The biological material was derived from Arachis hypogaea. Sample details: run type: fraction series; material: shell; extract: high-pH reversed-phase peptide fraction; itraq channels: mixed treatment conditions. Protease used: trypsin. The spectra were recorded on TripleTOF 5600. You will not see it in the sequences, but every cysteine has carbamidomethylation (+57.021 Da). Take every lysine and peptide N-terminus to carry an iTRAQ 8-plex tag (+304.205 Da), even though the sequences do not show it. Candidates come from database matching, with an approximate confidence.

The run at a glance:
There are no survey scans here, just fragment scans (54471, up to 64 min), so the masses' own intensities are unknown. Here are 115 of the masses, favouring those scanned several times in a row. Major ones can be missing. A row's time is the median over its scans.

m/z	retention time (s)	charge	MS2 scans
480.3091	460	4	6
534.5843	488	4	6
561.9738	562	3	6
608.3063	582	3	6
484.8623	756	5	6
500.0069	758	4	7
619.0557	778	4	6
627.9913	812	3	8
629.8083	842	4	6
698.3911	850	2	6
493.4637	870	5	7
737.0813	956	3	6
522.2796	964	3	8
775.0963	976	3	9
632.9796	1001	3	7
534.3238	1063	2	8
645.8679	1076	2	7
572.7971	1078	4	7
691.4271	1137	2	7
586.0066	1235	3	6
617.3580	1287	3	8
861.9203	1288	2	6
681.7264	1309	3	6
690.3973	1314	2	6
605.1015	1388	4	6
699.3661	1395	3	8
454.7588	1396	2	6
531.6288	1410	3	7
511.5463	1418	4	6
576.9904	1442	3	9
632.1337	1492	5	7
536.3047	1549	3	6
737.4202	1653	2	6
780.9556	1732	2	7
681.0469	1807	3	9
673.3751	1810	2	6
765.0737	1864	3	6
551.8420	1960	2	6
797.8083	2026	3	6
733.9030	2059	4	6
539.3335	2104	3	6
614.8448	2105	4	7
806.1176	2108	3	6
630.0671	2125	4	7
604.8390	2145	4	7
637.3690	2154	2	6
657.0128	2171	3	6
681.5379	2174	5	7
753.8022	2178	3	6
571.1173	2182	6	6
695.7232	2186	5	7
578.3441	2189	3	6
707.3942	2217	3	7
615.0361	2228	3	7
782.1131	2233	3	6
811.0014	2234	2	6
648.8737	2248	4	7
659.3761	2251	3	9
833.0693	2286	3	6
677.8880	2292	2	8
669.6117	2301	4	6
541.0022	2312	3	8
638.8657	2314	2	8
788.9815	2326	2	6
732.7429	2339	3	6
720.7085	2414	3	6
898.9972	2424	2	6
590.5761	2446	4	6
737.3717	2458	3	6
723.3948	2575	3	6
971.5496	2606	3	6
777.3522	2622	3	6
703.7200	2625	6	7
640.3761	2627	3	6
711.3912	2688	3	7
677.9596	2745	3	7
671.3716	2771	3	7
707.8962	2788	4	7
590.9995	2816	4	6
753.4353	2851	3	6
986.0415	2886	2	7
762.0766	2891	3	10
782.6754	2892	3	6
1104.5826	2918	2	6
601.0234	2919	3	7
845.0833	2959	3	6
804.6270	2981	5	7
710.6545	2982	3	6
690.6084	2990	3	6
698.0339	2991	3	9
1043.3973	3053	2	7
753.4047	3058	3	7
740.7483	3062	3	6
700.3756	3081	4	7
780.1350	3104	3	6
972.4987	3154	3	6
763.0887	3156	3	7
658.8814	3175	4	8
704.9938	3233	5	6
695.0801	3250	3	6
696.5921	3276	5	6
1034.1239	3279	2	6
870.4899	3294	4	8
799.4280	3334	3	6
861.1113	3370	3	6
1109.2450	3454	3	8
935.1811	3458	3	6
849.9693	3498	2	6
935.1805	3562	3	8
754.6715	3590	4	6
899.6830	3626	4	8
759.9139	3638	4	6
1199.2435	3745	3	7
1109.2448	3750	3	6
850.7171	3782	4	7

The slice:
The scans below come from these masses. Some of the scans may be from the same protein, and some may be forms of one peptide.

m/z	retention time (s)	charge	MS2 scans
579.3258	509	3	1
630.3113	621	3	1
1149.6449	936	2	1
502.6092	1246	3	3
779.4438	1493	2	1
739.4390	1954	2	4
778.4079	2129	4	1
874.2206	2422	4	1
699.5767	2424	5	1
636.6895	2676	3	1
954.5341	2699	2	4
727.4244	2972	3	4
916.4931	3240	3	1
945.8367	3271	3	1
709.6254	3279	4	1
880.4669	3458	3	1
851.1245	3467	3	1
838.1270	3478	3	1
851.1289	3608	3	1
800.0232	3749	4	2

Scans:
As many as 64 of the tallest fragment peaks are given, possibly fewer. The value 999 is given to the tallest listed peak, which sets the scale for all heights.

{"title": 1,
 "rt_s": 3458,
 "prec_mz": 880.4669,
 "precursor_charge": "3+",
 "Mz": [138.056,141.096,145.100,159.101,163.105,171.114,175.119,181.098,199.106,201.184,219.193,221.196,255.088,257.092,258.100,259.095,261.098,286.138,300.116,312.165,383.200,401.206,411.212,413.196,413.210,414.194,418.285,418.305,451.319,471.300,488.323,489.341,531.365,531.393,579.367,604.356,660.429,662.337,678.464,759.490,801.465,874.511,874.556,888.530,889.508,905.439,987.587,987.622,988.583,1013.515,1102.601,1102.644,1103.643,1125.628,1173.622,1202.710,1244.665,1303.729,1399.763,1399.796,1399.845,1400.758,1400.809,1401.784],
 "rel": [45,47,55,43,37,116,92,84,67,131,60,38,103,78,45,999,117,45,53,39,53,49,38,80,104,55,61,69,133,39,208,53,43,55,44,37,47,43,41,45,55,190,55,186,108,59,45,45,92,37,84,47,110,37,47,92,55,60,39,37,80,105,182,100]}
Proposed sequence: LLEVDPSDAVVAIGDMMQK
How sure: 90%
Close rivals: nothing close
From: Acyl-[acyl-carrier-protein] desaturase (Ahy_B06g085203, A0A444YTU6)
Annotated peaks: 418.305 b1; 451.319 y1; 579.367 y2; 660.429 b3; 759.490 b4; 874.511 b5; 1013.515 y6; 1173.622 b8; 1244.665 b9

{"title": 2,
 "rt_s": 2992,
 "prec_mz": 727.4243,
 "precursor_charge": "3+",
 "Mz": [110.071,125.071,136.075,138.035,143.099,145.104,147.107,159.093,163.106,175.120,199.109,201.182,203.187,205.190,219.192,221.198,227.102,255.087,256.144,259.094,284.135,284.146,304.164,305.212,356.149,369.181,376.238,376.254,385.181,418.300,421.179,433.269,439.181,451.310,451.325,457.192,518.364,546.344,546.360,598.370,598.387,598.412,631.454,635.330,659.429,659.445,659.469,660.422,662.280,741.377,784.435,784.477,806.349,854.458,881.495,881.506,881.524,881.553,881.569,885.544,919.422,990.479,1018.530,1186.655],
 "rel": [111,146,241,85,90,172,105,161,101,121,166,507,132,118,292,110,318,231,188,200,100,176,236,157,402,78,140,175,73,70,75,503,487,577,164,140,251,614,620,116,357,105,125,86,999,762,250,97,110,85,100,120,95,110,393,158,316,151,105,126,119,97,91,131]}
Proposed sequence: AGLIPEETALPWFK
How sure: 99%
Close rivals: nothing close
From: Chlorophyll a-b binding protein, chloroplastic (Ahy_A07g031002, A0A445C2K4)
Annotated peaks: 159.093 W immonium; 356.149 int PEE; 376.254 b1; 433.269 b2; 451.325 y1; 518.364 a3; 546.360 b3; 598.387 y2; 631.454 a4; 659.445 b4; 784.477 y3; 881.524 y4; 885.544 b6; 1186.655 b9

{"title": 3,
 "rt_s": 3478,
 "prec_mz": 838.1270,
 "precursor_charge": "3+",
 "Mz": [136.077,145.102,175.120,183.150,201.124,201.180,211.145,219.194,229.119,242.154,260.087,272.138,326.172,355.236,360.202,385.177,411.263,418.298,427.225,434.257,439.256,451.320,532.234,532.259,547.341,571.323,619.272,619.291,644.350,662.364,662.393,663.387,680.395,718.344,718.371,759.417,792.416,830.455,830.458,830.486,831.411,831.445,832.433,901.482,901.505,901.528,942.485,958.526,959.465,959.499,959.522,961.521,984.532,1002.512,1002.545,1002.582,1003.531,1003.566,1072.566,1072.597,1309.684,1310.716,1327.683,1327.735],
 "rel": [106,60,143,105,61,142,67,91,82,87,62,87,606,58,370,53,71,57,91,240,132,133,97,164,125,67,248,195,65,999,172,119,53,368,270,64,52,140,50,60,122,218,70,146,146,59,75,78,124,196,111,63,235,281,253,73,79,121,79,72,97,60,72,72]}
Proposed sequence: ELDPAATPLDLLQIVSGDANR
How sure: 99%
Close rivals: nothing close
From: J domain-containing protein (Ahy_A08g038055, A0A445BSS0)
Annotated peaks: 175.120 y1; 183.150 int PL-CO; 201.124 int LD-CO; 211.145 int PL; 229.119 int LD; 260.087 int SGD; 272.138 y2-NH3; 326.172 int LDP; 355.236 int LLQ; 360.202 y3; 434.257 b1; 439.256 int PLDL; 547.341 b2; 619.272 y6; 644.350 b3-H2O; 662.364 b3; 680.395 int PLDLLQ; 718.344 y7; 759.417 b4; 830.455 b5; 831.445 y8; 832.433 parent-NH3³⁺; 901.482 b6; 959.499 y9; 984.532 b7-H2O; 1002.545 b7; 1072.566 y10; 1309.684 b10-H2O; 1327.683 b10

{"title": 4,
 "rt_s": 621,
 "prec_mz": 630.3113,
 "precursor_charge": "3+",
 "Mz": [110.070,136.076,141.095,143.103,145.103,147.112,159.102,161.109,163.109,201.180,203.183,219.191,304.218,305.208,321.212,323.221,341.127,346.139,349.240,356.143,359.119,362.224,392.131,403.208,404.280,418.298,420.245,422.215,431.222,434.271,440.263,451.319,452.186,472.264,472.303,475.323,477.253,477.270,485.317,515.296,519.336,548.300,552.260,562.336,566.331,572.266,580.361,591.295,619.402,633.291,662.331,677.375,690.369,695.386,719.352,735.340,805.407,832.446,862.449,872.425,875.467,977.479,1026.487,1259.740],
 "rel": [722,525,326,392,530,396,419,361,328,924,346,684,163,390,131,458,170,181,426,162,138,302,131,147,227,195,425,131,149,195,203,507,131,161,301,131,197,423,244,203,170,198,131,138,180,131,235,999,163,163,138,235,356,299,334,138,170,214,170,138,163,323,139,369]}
Proposed sequence: GDNVNGDAFDEK
How sure: 55%
Close rivals: nothing close
From: Phospho-2-dehydro-3-deoxyheptonate aldolase (Ahy_B07g086167, A0A444Y924), if the peptide is right
Annotated peaks: 451.319 y1; 477.253 b2; 580.361 y2; 591.295 b3; 677.375 y3-H2O; 690.369 b4; 695.386 y3

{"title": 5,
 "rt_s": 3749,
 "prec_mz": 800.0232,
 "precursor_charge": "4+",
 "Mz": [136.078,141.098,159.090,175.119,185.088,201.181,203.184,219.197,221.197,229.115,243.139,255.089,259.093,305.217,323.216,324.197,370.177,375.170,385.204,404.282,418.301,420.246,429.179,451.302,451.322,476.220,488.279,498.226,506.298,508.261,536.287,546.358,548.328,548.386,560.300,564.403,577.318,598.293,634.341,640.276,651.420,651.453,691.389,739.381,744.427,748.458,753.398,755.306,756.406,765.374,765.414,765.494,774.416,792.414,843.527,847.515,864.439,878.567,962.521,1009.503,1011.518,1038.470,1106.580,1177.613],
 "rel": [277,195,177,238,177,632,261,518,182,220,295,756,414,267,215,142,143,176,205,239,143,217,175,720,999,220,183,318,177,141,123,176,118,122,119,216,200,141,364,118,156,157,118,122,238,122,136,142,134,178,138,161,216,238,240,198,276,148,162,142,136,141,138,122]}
Proposed sequence: not identified

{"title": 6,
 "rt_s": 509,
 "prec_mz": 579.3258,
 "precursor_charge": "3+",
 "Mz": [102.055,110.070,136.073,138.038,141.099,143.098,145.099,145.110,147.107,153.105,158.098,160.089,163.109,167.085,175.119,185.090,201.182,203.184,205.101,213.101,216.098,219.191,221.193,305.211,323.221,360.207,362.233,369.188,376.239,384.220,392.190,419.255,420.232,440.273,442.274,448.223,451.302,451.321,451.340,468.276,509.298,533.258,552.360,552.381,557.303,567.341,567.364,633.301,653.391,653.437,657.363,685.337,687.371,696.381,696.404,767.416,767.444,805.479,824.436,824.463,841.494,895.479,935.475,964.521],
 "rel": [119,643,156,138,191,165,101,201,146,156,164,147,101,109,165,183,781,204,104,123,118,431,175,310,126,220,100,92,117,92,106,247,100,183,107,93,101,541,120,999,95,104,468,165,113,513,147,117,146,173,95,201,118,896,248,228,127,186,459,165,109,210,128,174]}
Proposed sequence: YVEAGASTTTK
How sure: 99%
Close rivals: nothing close
From: Poly [ADP-ribose] polymerase (Ahy_B06g079884, A0A444YGG5)
Annotated peaks: 102.055 E immonium; 136.073 Y immonium; 216.098 int GAS; 305.211 whole tag; 440.273 a1; 451.321 y1; 468.276 b1; 552.360 y2; 567.341 b2; 696.381 b3; 767.416 b4; 824.436 b5; 824.463 y5-NH3; 841.494 y5; 895.479 b6; 964.521 b7-H2O

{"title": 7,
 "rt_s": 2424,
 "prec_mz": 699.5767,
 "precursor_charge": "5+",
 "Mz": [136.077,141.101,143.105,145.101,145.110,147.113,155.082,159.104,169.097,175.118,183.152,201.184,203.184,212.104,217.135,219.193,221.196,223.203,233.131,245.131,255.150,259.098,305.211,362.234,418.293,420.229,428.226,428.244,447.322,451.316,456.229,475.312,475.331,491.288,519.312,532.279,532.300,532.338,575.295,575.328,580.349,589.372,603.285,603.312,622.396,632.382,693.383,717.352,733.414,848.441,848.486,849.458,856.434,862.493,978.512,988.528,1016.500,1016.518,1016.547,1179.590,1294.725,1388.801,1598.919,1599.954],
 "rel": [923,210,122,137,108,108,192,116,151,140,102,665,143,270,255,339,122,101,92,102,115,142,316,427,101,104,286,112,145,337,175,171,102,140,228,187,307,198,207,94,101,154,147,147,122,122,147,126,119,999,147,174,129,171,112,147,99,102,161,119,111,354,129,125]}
Proposed sequence: GLGGSGDPAYPGGPFFNPLGFGKDEK
How sure: 90%
Close rivals: nothing close
From: Chlorophyll a-b binding protein, chloroplastic (Ahy_A07g031002, A0A445C2K4)
Annotated peaks: 136.077 Y immonium; 212.104 int PGG; 305.211 whole tag; 362.234 b1; 447.322 a2; 451.316 y1; 475.312 b2; 532.338 b3; 589.372 b4; 733.414 b6; 848.441 b7; 848.486 y10-NH3²⁺; 988.528 a9; 1016.518 b9; 1179.590 b10; 1388.801 y7; 1598.919 y9

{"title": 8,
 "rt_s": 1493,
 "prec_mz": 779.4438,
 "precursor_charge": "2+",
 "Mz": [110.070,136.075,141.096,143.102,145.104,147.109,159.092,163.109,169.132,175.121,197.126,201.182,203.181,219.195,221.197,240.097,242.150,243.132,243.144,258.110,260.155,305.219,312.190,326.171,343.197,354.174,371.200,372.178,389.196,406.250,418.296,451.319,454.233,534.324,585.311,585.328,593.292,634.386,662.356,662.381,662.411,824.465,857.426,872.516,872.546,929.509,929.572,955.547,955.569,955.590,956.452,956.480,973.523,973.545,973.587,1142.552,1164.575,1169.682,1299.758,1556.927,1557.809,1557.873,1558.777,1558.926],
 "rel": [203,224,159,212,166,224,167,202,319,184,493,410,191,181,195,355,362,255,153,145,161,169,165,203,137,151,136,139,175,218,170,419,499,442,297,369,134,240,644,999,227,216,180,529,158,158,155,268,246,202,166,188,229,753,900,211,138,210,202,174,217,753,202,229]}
Proposed sequence: TQQPLTPVEQL
How sure: 99%
Close rivals: nothing close
From: Phospho-2-dehydro-3-deoxyheptonate aldolase (Ahy_B07g086167, A0A444Y924)
Annotated peaks: 242.150 y2-H2O; 243.132 y2-NH3; 260.155 y2; 312.190 int PLT; 326.171 int PVE; 372.178 y3-NH3; 389.196 y3; 454.233 int PVEQ; 534.324 b2; 585.328 y5; 634.386 a3; 662.381 b3; 872.516 b5; 955.547 b6-H2O; 973.545 b6; 1169.682 b8; 1557.873 parent

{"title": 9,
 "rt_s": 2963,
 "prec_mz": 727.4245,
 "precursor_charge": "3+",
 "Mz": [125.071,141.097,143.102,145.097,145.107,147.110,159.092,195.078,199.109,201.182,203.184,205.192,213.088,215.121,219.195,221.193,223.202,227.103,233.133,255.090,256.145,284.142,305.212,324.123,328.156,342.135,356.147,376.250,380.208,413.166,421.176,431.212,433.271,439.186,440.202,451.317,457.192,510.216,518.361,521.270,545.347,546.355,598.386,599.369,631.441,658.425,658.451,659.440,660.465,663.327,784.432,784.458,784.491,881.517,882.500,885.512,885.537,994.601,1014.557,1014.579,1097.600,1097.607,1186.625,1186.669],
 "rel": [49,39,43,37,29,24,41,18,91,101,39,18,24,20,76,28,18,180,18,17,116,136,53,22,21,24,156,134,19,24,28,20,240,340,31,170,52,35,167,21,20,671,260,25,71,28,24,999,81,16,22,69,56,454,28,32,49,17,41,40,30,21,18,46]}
Same precursor as scan 2 and at about the same time. Shared peaks include that scan's b2, b3, b4, b6, b9, y1, y2 and y4.
Proposed sequence: AGLIPEETALPWFK
How sure: 99%
Close rivals: nothing close
From: Chlorophyll a-b binding protein, chloroplastic (Ahy_A07g031002, A0A445C2K4)
Annotated peaks: 159.092 W immonium; 199.109 int PE-CO; 227.103 int PE; 305.212 whole tag; 356.147 int PEE; 376.250 b1; 433.271 b2; 451.317 y1; 457.192 int PEET; 518.361 a3; 546.355 b3; 598.386 y2; 631.441 a4; 659.440 b4; 784.458 y3; 881.517 y4; 885.537 b6; 994.601 y5; 1014.579 b7; 1097.607 b8-H2O; 1186.669 b9

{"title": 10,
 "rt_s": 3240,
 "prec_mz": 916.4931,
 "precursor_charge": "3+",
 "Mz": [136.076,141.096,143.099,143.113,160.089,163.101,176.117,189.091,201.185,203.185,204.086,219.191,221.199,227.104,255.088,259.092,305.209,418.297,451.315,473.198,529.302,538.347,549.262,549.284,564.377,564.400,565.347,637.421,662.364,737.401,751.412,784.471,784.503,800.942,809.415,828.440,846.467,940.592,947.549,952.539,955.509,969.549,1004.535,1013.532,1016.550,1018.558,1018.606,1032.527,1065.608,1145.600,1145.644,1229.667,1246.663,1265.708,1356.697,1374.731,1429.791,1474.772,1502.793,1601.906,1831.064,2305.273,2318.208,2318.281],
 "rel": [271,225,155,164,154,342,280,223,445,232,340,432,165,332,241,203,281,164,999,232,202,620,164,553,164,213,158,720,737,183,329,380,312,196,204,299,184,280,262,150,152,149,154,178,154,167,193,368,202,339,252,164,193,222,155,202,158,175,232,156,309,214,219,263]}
Proposed sequence: QDLPSWLTQQDLAYFVSK
How sure: 90%
Close rivals: nothing close
From: soluble epoxide hydrolase (Ahy_B06g080999, A0A444YJW9)
Annotated peaks: 136.076 Y immonium; 305.209 whole tag; 451.315 y1; 473.198 int TQQD; 538.347 y2; 637.421 y3; 784.471 y4; 828.440 b5-NH3; 947.549 y5; 1013.532 b6-H2O; 1018.606 y6; 1229.667 y8-NH3; 1356.697 b9-NH3; 1374.731 y9; 1502.793 y10

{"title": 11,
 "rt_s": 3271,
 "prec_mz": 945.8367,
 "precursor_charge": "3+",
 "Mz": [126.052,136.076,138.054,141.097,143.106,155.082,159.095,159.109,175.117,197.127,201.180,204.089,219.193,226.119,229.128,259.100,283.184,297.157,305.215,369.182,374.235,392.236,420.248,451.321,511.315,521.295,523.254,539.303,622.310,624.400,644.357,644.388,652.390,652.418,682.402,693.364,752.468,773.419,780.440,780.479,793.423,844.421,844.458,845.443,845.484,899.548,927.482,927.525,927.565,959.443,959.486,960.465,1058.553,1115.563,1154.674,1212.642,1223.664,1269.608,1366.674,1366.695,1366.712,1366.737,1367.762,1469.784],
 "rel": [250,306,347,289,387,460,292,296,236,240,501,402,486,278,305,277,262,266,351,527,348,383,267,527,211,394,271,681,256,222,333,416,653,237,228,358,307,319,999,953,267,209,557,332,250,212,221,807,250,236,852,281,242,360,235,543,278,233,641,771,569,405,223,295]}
Proposed sequence: SFLQFLNSVEPGPGVDAEGIEVAR
How sure: 99%
Close rivals: nothing close
From: Uncharacterized protein (Ahy_A07g036308, A0A445CFT0)
Annotated peaks: 175.117 y1; 229.128 y2-NH3; 305.215 whole tag; 511.315 a2; 521.295 b2-H2O; 523.254 int PGPGVD; 539.303 b2; 624.400 a3; 652.390 b3; 773.419 y7; 844.458 y8; 927.525 b5; 959.486 y9; 1058.553 y10; 1115.563 y11; 1154.674 b7; 1212.642 y12; 1223.664 b8-H2O; 1366.695 y14; 1469.784 b10

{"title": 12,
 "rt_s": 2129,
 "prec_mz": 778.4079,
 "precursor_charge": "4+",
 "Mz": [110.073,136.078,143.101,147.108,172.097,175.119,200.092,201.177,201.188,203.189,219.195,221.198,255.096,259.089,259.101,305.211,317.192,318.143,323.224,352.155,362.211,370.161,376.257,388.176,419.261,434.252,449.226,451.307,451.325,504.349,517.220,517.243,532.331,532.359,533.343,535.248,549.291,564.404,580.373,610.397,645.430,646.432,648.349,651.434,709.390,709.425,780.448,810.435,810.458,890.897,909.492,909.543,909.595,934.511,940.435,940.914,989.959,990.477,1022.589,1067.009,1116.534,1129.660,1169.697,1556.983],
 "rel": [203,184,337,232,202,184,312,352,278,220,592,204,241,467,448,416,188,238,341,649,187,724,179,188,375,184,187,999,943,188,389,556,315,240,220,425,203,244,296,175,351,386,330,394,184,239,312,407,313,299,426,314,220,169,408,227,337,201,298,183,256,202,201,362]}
Proposed sequence: EN[+0.9840]TEGEYSGLEHEVVPGVVESLK
How sure: 85%
Close rivals: nothing close
From: Isopropylmalate dehydrogenase-like domain-containing protein (Ahy_Scaffold1g107188, A0A444WUX6)
Annotated peaks: 110.073 H immonium; 136.078 Y immonium; 305.211 whole tag; 434.252 b1; 451.325 y1; 549.291 b2; 564.404 y2; 651.434 y3; 890.897 b13²⁺; 940.435 b14²⁺; 989.959 b15²⁺; 1067.009 b17²⁺; 1116.534 b18²⁺

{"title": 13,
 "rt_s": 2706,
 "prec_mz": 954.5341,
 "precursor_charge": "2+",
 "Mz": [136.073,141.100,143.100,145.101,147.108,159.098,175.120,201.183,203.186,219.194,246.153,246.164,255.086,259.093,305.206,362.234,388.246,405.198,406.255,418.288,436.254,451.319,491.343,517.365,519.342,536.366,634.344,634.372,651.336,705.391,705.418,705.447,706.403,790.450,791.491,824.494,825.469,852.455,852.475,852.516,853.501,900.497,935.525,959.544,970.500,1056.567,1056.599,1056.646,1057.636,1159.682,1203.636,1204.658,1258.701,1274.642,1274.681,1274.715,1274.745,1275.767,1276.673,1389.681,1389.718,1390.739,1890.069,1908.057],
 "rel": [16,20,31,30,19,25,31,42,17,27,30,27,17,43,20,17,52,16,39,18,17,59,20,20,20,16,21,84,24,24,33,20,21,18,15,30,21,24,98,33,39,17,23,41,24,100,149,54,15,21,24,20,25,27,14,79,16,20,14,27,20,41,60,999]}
Proposed sequence: TLDAFPPIVFAGEAR
How sure: 99%
Close rivals: nothing close
From: Phospho-2-dehydro-3-deoxyheptonate aldolase (Ahy_B07g086167, A0A444Y924)
Annotated peaks: 175.120 y1; 246.153 y2; 406.255 b1; 491.343 a2; 519.342 b2; 634.372 b3; 705.418 b4; 852.475 b5; 959.544 y9; 1056.599 y10; 1159.682 b8; 1203.636 y11; 1274.681 y12; 1389.718 y13; 1908.057 parent

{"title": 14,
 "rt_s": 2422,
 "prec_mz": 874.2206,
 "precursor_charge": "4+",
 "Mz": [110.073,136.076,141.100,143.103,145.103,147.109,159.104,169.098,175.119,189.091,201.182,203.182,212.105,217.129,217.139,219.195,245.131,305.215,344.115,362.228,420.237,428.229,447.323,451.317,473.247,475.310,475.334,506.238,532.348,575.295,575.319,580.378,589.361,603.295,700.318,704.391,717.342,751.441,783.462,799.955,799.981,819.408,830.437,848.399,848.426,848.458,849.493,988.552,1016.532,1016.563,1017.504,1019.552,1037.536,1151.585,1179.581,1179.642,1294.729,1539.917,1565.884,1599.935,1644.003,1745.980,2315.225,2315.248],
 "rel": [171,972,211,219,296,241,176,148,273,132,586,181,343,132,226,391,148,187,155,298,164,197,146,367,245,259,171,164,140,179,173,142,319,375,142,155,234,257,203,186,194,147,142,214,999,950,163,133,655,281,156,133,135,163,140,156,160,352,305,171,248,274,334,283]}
Same neutral mass as scan 7, in a different charge state and at about the same time. Recurring here: that scan's b1, b2, b3, b4, b7, b9, b10 and y1.
Proposed sequence: GLGGSGDPAYPGGPFFNPLGFGKDEK
How sure: 90%
Close rivals: nothing close
From: Chlorophyll a-b binding protein, chloroplastic (Ahy_A07g031002, A0A445C2K4)
Annotated peaks: 136.076 Y immonium; 362.228 b1; 447.323 a2; 451.317 y1; 475.310 b2; 506.238 int PFFN; 532.348 b3; 589.361 b4; 751.441 y8²⁺; 799.981 y9²⁺; 830.437 b7-H2O; 848.426 b7; 1016.532 b9; 1179.581 b10; 2315.248 y16

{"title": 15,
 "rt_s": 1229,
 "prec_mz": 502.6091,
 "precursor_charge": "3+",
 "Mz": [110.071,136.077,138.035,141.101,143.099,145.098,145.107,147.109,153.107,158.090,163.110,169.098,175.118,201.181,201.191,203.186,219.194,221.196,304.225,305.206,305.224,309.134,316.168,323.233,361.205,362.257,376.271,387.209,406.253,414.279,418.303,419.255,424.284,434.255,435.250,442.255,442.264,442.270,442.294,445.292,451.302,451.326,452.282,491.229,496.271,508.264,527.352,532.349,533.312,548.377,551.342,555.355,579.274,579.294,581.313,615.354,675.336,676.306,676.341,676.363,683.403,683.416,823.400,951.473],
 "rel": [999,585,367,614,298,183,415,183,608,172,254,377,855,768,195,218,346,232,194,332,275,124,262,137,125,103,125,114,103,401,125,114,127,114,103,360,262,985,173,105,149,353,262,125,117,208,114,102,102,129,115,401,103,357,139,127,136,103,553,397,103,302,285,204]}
Proposed sequence: HLQFPAFADR
How sure: 99%
Close rivals: nothing close
From: Isopropylmalate dehydrogenase-like domain-containing protein (Ahy_Scaffold1g107188, A0A444WUX6)
Annotated peaks: 110.071 H immonium; 158.090 y1-NH3; 175.118 y1; 316.168 int FPA; 414.279 a1; 442.270 b1; 491.229 y4-NH3; 527.352 a2; 555.355 b2; 579.294 y5; 676.341 y6; 683.416 b3; 823.400 y7; 951.473 y8

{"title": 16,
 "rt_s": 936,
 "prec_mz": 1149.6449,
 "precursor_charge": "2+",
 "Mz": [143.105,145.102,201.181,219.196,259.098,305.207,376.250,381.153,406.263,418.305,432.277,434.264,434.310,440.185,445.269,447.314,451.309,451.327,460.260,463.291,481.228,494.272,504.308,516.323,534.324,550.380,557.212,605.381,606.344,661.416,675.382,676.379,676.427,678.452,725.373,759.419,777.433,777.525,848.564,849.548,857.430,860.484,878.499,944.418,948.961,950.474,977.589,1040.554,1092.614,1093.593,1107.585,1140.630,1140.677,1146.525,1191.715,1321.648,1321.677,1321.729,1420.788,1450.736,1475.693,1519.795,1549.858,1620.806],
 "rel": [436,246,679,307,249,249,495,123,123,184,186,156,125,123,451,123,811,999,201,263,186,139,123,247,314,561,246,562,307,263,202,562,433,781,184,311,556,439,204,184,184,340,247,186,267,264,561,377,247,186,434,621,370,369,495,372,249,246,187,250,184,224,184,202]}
Proposed sequence: ASAAATTTQVDEAVQVK
How sure: 99%
Close rivals: nothing close
From: DUF538 family protein (Ahy_B06g080924, A0A444YJF5)
Annotated peaks: 376.250 b1; 445.269 b2-H2O; 451.327 y1; 463.291 b2; 534.324 b3; 550.380 y2; 661.416 y3-NH3; 678.452 y3; 759.419 b6-H2O; 777.433 b6; 777.525 y4; 848.564 y5; 860.484 b7-H2O; 878.499 b7; 977.589 y6; 1092.614 y7; 1107.585 b9; 1140.630 parent-H2O²⁺; 1321.677 b11; 1420.788 y10; 1450.736 b12

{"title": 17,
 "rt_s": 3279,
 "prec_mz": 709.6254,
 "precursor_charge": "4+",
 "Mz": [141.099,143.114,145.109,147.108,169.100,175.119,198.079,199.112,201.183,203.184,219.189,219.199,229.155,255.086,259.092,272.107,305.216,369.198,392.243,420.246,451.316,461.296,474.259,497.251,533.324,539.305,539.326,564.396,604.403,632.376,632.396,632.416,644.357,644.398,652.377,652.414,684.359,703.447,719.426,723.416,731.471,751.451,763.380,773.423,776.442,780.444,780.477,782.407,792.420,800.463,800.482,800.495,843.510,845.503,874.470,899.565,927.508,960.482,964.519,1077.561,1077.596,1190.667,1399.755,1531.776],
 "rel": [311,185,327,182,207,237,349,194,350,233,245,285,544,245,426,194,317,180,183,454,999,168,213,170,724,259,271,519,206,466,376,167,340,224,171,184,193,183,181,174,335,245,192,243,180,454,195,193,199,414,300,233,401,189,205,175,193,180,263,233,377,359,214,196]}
The same neutral mass as scan 11, in a different charge state and at about the same time. The peaks in common include that scan's b2, b3, b5 and y1.
Proposed sequence: SFLQFLNSVEPGPGVDAEGIEVAR
How sure: 90%
Close rivals: nothing close
From: Uncharacterized protein (Ahy_A07g036308, A0A445CFT0)
Annotated peaks: 175.119 y1; 392.243 b1; 474.259 y4; 539.305 b2; 644.357 y6; 652.377 b3; 780.444 b4; 927.508 b5

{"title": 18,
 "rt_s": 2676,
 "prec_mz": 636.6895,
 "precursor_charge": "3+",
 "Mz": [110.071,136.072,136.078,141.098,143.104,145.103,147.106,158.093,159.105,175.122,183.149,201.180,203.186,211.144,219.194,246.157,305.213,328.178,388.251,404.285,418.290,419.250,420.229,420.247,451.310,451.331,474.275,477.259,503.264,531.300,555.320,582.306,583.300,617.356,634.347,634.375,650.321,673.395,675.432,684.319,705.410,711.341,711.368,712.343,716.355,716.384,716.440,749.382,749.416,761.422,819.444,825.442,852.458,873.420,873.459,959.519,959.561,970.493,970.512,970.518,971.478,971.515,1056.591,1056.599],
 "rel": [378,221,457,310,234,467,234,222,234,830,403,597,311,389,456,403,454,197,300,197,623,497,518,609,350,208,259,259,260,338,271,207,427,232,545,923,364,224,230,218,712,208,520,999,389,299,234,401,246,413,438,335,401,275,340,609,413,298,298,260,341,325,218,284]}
The same neutral mass as scan 13, in a different charge state. Shared peaks include scan 13's b3, b4, y1, y2 and y10.
Proposed sequence: TLDAFPPIVFAGEAR
How sure: 99%
Close rivals: nothing close
From: Phospho-2-dehydro-3-deoxyheptonate aldolase (Ahy_B07g086167, A0A444Y924)
Annotated peaks: 158.093 y1-NH3; 175.122 y1; 246.157 y2; 305.213 whole tag; 503.264 y5; 634.375 b3; 650.321 y6; 705.410 b4; 749.382 y7; 959.519 y9; 1056.591 y10

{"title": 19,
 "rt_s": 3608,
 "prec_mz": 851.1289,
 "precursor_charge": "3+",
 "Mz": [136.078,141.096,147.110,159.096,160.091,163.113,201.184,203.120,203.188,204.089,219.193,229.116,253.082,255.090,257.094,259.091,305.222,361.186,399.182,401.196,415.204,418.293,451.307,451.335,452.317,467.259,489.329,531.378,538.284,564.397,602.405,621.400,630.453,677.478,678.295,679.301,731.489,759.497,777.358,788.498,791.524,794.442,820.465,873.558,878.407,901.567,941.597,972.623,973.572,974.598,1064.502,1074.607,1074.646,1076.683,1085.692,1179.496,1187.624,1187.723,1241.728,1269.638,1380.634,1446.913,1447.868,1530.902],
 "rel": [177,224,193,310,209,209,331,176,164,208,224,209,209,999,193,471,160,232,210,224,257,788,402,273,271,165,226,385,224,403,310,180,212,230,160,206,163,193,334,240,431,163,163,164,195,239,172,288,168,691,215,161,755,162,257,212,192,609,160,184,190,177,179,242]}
Proposed sequence: LALTGVDVVSLDWTVDMAEGR
How sure: 90%
Close rivals: nothing close
From: Uroporphyrinogen decarboxylase (Ahy_A07g031740, A0A445C511)
Annotated peaks: 361.186 y3; 418.293 b1; 489.329 b2; 678.295 y6; 777.358 y7; 878.407 y8; 974.598 b7; 1064.502 y9; 1179.496 y10; 1241.728 b10-H2O

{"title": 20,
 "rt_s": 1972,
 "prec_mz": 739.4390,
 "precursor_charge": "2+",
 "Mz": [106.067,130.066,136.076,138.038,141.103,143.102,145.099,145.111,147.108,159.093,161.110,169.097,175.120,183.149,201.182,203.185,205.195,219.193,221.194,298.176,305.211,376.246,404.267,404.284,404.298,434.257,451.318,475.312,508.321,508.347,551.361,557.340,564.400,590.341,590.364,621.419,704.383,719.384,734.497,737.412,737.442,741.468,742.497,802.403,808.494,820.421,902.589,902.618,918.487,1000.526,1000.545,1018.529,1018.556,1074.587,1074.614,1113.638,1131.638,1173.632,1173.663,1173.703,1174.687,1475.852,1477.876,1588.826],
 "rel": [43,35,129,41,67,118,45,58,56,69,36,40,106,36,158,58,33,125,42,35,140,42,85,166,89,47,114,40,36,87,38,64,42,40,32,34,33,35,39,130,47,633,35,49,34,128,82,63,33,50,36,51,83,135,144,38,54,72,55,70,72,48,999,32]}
Proposed sequence: VFADPVTGLVR
How sure: 90%
Close rivals: nothing close
From: Single-stranded DNA-binding protein (Ahy_B03g065518, A0A445A1U9)
Annotated peaks: 175.120 y1; 298.176 int PVT; 404.284 b1; 551.361 b2; 737.412 b4; 741.468 y7; 1074.587 y10; 1477.876 parent

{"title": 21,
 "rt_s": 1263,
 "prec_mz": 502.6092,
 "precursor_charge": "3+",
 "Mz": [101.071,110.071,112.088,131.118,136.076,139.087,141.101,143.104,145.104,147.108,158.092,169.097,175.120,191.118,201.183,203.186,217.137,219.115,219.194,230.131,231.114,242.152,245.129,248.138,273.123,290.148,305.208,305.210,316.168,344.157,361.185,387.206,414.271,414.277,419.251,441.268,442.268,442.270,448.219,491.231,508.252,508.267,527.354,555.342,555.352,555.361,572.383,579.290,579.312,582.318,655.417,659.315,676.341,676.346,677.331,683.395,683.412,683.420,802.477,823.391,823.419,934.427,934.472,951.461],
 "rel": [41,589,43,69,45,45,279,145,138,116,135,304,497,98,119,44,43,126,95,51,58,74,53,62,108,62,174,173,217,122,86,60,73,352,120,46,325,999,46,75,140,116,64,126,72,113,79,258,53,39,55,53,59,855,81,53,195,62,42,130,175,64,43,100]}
Same precursor as scan 15. Shared peaks include that scan's b1, b2, b3, y1, y5, y6, y7 and y8.
Proposed sequence: HLQFPAFADR
How sure: 99%
Close rivals: nothing close
From: Isopropylmalate dehydrogenase-like domain-containing protein (Ahy_Scaffold1g107188, A0A444WUX6)
Annotated peaks: 101.071 Q immonium; 110.071 H immonium; 112.088 R-NH3 immonium; 141.101 int PA-CO; 158.092 y1-NH3; 169.097 int PA; 175.120 y1; 191.118 int AF-CO; 219.115 int AF; 242.152 int LQ; 245.129 int FP; 273.123 y2-NH3; 290.148 y2; 305.210 whole tag; 316.168 int FPA; 344.157 y3-NH3; 361.185 y3; 414.277 a1; 442.270 b1; 491.231 y4-NH3; 508.252 y4; 527.354 a2; 555.352 b2; 579.290 y5; 655.417 a3; 659.315 y6-NH3; 676.341 y6; 683.412 b3; 823.419 y7; 934.427 y8-NH3; 951.461 y8

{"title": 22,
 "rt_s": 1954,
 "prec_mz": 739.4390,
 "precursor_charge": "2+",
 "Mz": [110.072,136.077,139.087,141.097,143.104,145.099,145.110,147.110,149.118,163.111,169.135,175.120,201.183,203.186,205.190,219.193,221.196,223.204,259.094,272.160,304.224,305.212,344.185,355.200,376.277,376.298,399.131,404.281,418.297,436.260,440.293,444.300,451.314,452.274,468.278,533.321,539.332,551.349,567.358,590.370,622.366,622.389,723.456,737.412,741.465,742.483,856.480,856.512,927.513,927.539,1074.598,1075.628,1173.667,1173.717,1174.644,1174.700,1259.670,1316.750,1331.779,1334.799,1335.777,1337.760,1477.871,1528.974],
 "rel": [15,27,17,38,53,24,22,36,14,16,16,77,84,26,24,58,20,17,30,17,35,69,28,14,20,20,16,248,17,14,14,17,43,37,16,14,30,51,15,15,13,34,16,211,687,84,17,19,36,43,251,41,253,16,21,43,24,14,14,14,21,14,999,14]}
Same precursor as scan 20 and at about the same time. Shared peaks include scan 20's b1, b2, b4, y1, y7 and y10.
Proposed sequence: VFADPVTGLVR
How sure: 99%
Close rivals: nothing close
From: Single-stranded DNA-binding protein (Ahy_B03g065518, A0A445A1U9)
Annotated peaks: 175.120 y1; 272.160 int TGL; 305.212 whole tag; 355.200 int PVTG; 404.281 b1; 444.300 y4; 551.349 b2; 622.389 b3; 723.456 y7-H2O; 737.412 b4; 741.465 y7; 856.480 y8; 927.513 y9; 1074.598 y10; 1477.871 parent

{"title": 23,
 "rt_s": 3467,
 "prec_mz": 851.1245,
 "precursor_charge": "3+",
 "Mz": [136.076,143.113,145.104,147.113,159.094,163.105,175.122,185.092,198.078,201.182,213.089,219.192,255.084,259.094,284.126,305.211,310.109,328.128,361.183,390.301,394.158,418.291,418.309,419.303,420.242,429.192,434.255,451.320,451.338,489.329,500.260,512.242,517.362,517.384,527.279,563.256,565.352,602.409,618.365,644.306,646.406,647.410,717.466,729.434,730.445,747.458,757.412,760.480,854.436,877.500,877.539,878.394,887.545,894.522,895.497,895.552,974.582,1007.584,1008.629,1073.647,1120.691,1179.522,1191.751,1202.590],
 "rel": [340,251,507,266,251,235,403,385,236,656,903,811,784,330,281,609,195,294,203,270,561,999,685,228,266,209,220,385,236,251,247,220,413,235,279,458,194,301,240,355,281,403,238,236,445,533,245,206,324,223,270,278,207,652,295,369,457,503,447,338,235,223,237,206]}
The same precursor as scan 19, but 2 min earlier. The peaks in common include scan 19's b1, b2, b7, y3, y8 and y10.
Proposed sequence: LALTGVDVVSLDWTVDMAEGR
How sure: 99%
Close rivals: nothing close
From: Uroporphyrinogen decarboxylase (Ahy_A07g031740, A0A445C511)
Annotated peaks: 159.094 W immonium; 305.211 whole tag; 361.183 y3; 390.301 a1; 418.291 b1; 489.329 b2; 563.256 y5; 602.409 b3; 760.480 b5; 878.394 y8; 974.582 b7; 1073.647 b8; 1179.522 y10

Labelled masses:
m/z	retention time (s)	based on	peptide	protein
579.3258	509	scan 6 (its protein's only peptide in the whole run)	YVEAGASTTTK	Poly [ADP-ribose] polymerase (A0A444YGG5) (rests on one peptide)
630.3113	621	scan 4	GDNVNGDAFDEK (uncertain)	Phospho-2-dehydro-3-deoxyheptonate aldolase (A0A444Y924), if the peptide is right
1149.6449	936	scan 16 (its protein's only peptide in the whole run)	ASAAATTTQVDEAVQVK	DUF538 family protein (A0A444YJF5) (rests on one peptide)
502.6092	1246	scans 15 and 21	HLQFPAFADR	Isopropylmalate dehydrogenase-like domain-containing protein (A0A444WUX6)
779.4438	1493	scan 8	TQQPLTPVEQL	Phospho-2-dehydro-3-deoxyheptonate aldolase (A0A444Y924)
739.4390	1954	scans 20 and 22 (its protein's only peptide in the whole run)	VFADPVTGLVR	Single-stranded DNA-binding protein (A0A445A1U9) (rests on one peptide)
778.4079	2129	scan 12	EN[+0.9840]TEGEYSGLEHEVVPGVVESLK	Isopropylmalate dehydrogenase-like domain-containing protein (A0A444WUX6)
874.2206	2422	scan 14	GLGGSGDPAYPGGPFFNPLGFGKDEK	Chlorophyll a-b binding protein, chloroplastic (A0A445C2K4)
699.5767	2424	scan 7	GLGGSGDPAYPGGPFFNPLGFGKDEK	Chlorophyll a-b binding protein, chloroplastic (A0A445C2K4)
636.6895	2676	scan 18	TLDAFPPIVFAGEAR	Phospho-2-dehydro-3-deoxyheptonate aldolase (A0A444Y924)
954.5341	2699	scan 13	TLDAFPPIVFAGEAR	Phospho-2-dehydro-3-deoxyheptonate aldolase (A0A444Y924)
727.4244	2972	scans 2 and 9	AGLIPEETALPWFK	Chlorophyll a-b binding protein, chloroplastic (A0A445C2K4)
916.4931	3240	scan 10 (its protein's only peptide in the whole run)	QDLPSWLTQQDLAYFVSK	soluble epoxide hydrolase (A0A444YJW9) (rests on one peptide)
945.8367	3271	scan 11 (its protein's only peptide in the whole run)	SFLQFLNSVEPGPGVDAEGIEVAR	Uncharacterized protein (A0A445CFT0) (rests on one peptide)
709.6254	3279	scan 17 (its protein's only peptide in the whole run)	SFLQFLNSVEPGPGVDAEGIEVAR	Uncharacterized protein (A0A445CFT0) (rests on one peptide)
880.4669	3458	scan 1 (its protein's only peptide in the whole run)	LLEVDPSDAVVAIGDMMQK	Acyl-[acyl-carrier-protein] desaturase (A0A444YTU6) (rests on one peptide)
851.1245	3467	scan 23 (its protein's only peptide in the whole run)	LALTGVDVVSLDWTVDMAEGR	Uroporphyrinogen decarboxylase (A0A445C511) (rests on one peptide)
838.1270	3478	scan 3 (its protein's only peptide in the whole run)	ELDPAATPLDLLQIVSGDANR	J domain-containing protein (A0A445BSS0) (rests on one peptide)
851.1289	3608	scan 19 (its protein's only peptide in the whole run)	LALTGVDVVSLDWTVDMAEGR	Uroporphyrinogen decarboxylase (A0A445C511) (rests on one peptide)
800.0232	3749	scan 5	unassigned	-

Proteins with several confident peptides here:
- Scans 2, 7, 9 and 14: 2 peptides of Chlorophyll a-b binding protein, chloroplastic (Ahy_A07g031002, A0A445C2K4). These scans cover residues 122-135 and 190-215 of its 272 residues.
- Scans 8, 13 and 18: 2 peptides of Phospho-2-dehydro-3-deoxyheptonate aldolase (Ahy_B07g086167, A0A444Y924). These scans cover residues 117-131 and 535-545 of its 545 residues. Scan 4 may belong here too.
- Scans 12, 15 and 21: 2 peptides of Isopropylmalate dehydrogenase-like domain-containing protein (Ahy_Scaffold1g107188, A0A444WUX6). These scans cover residues 148-170 and 321-330 of its 367 residues.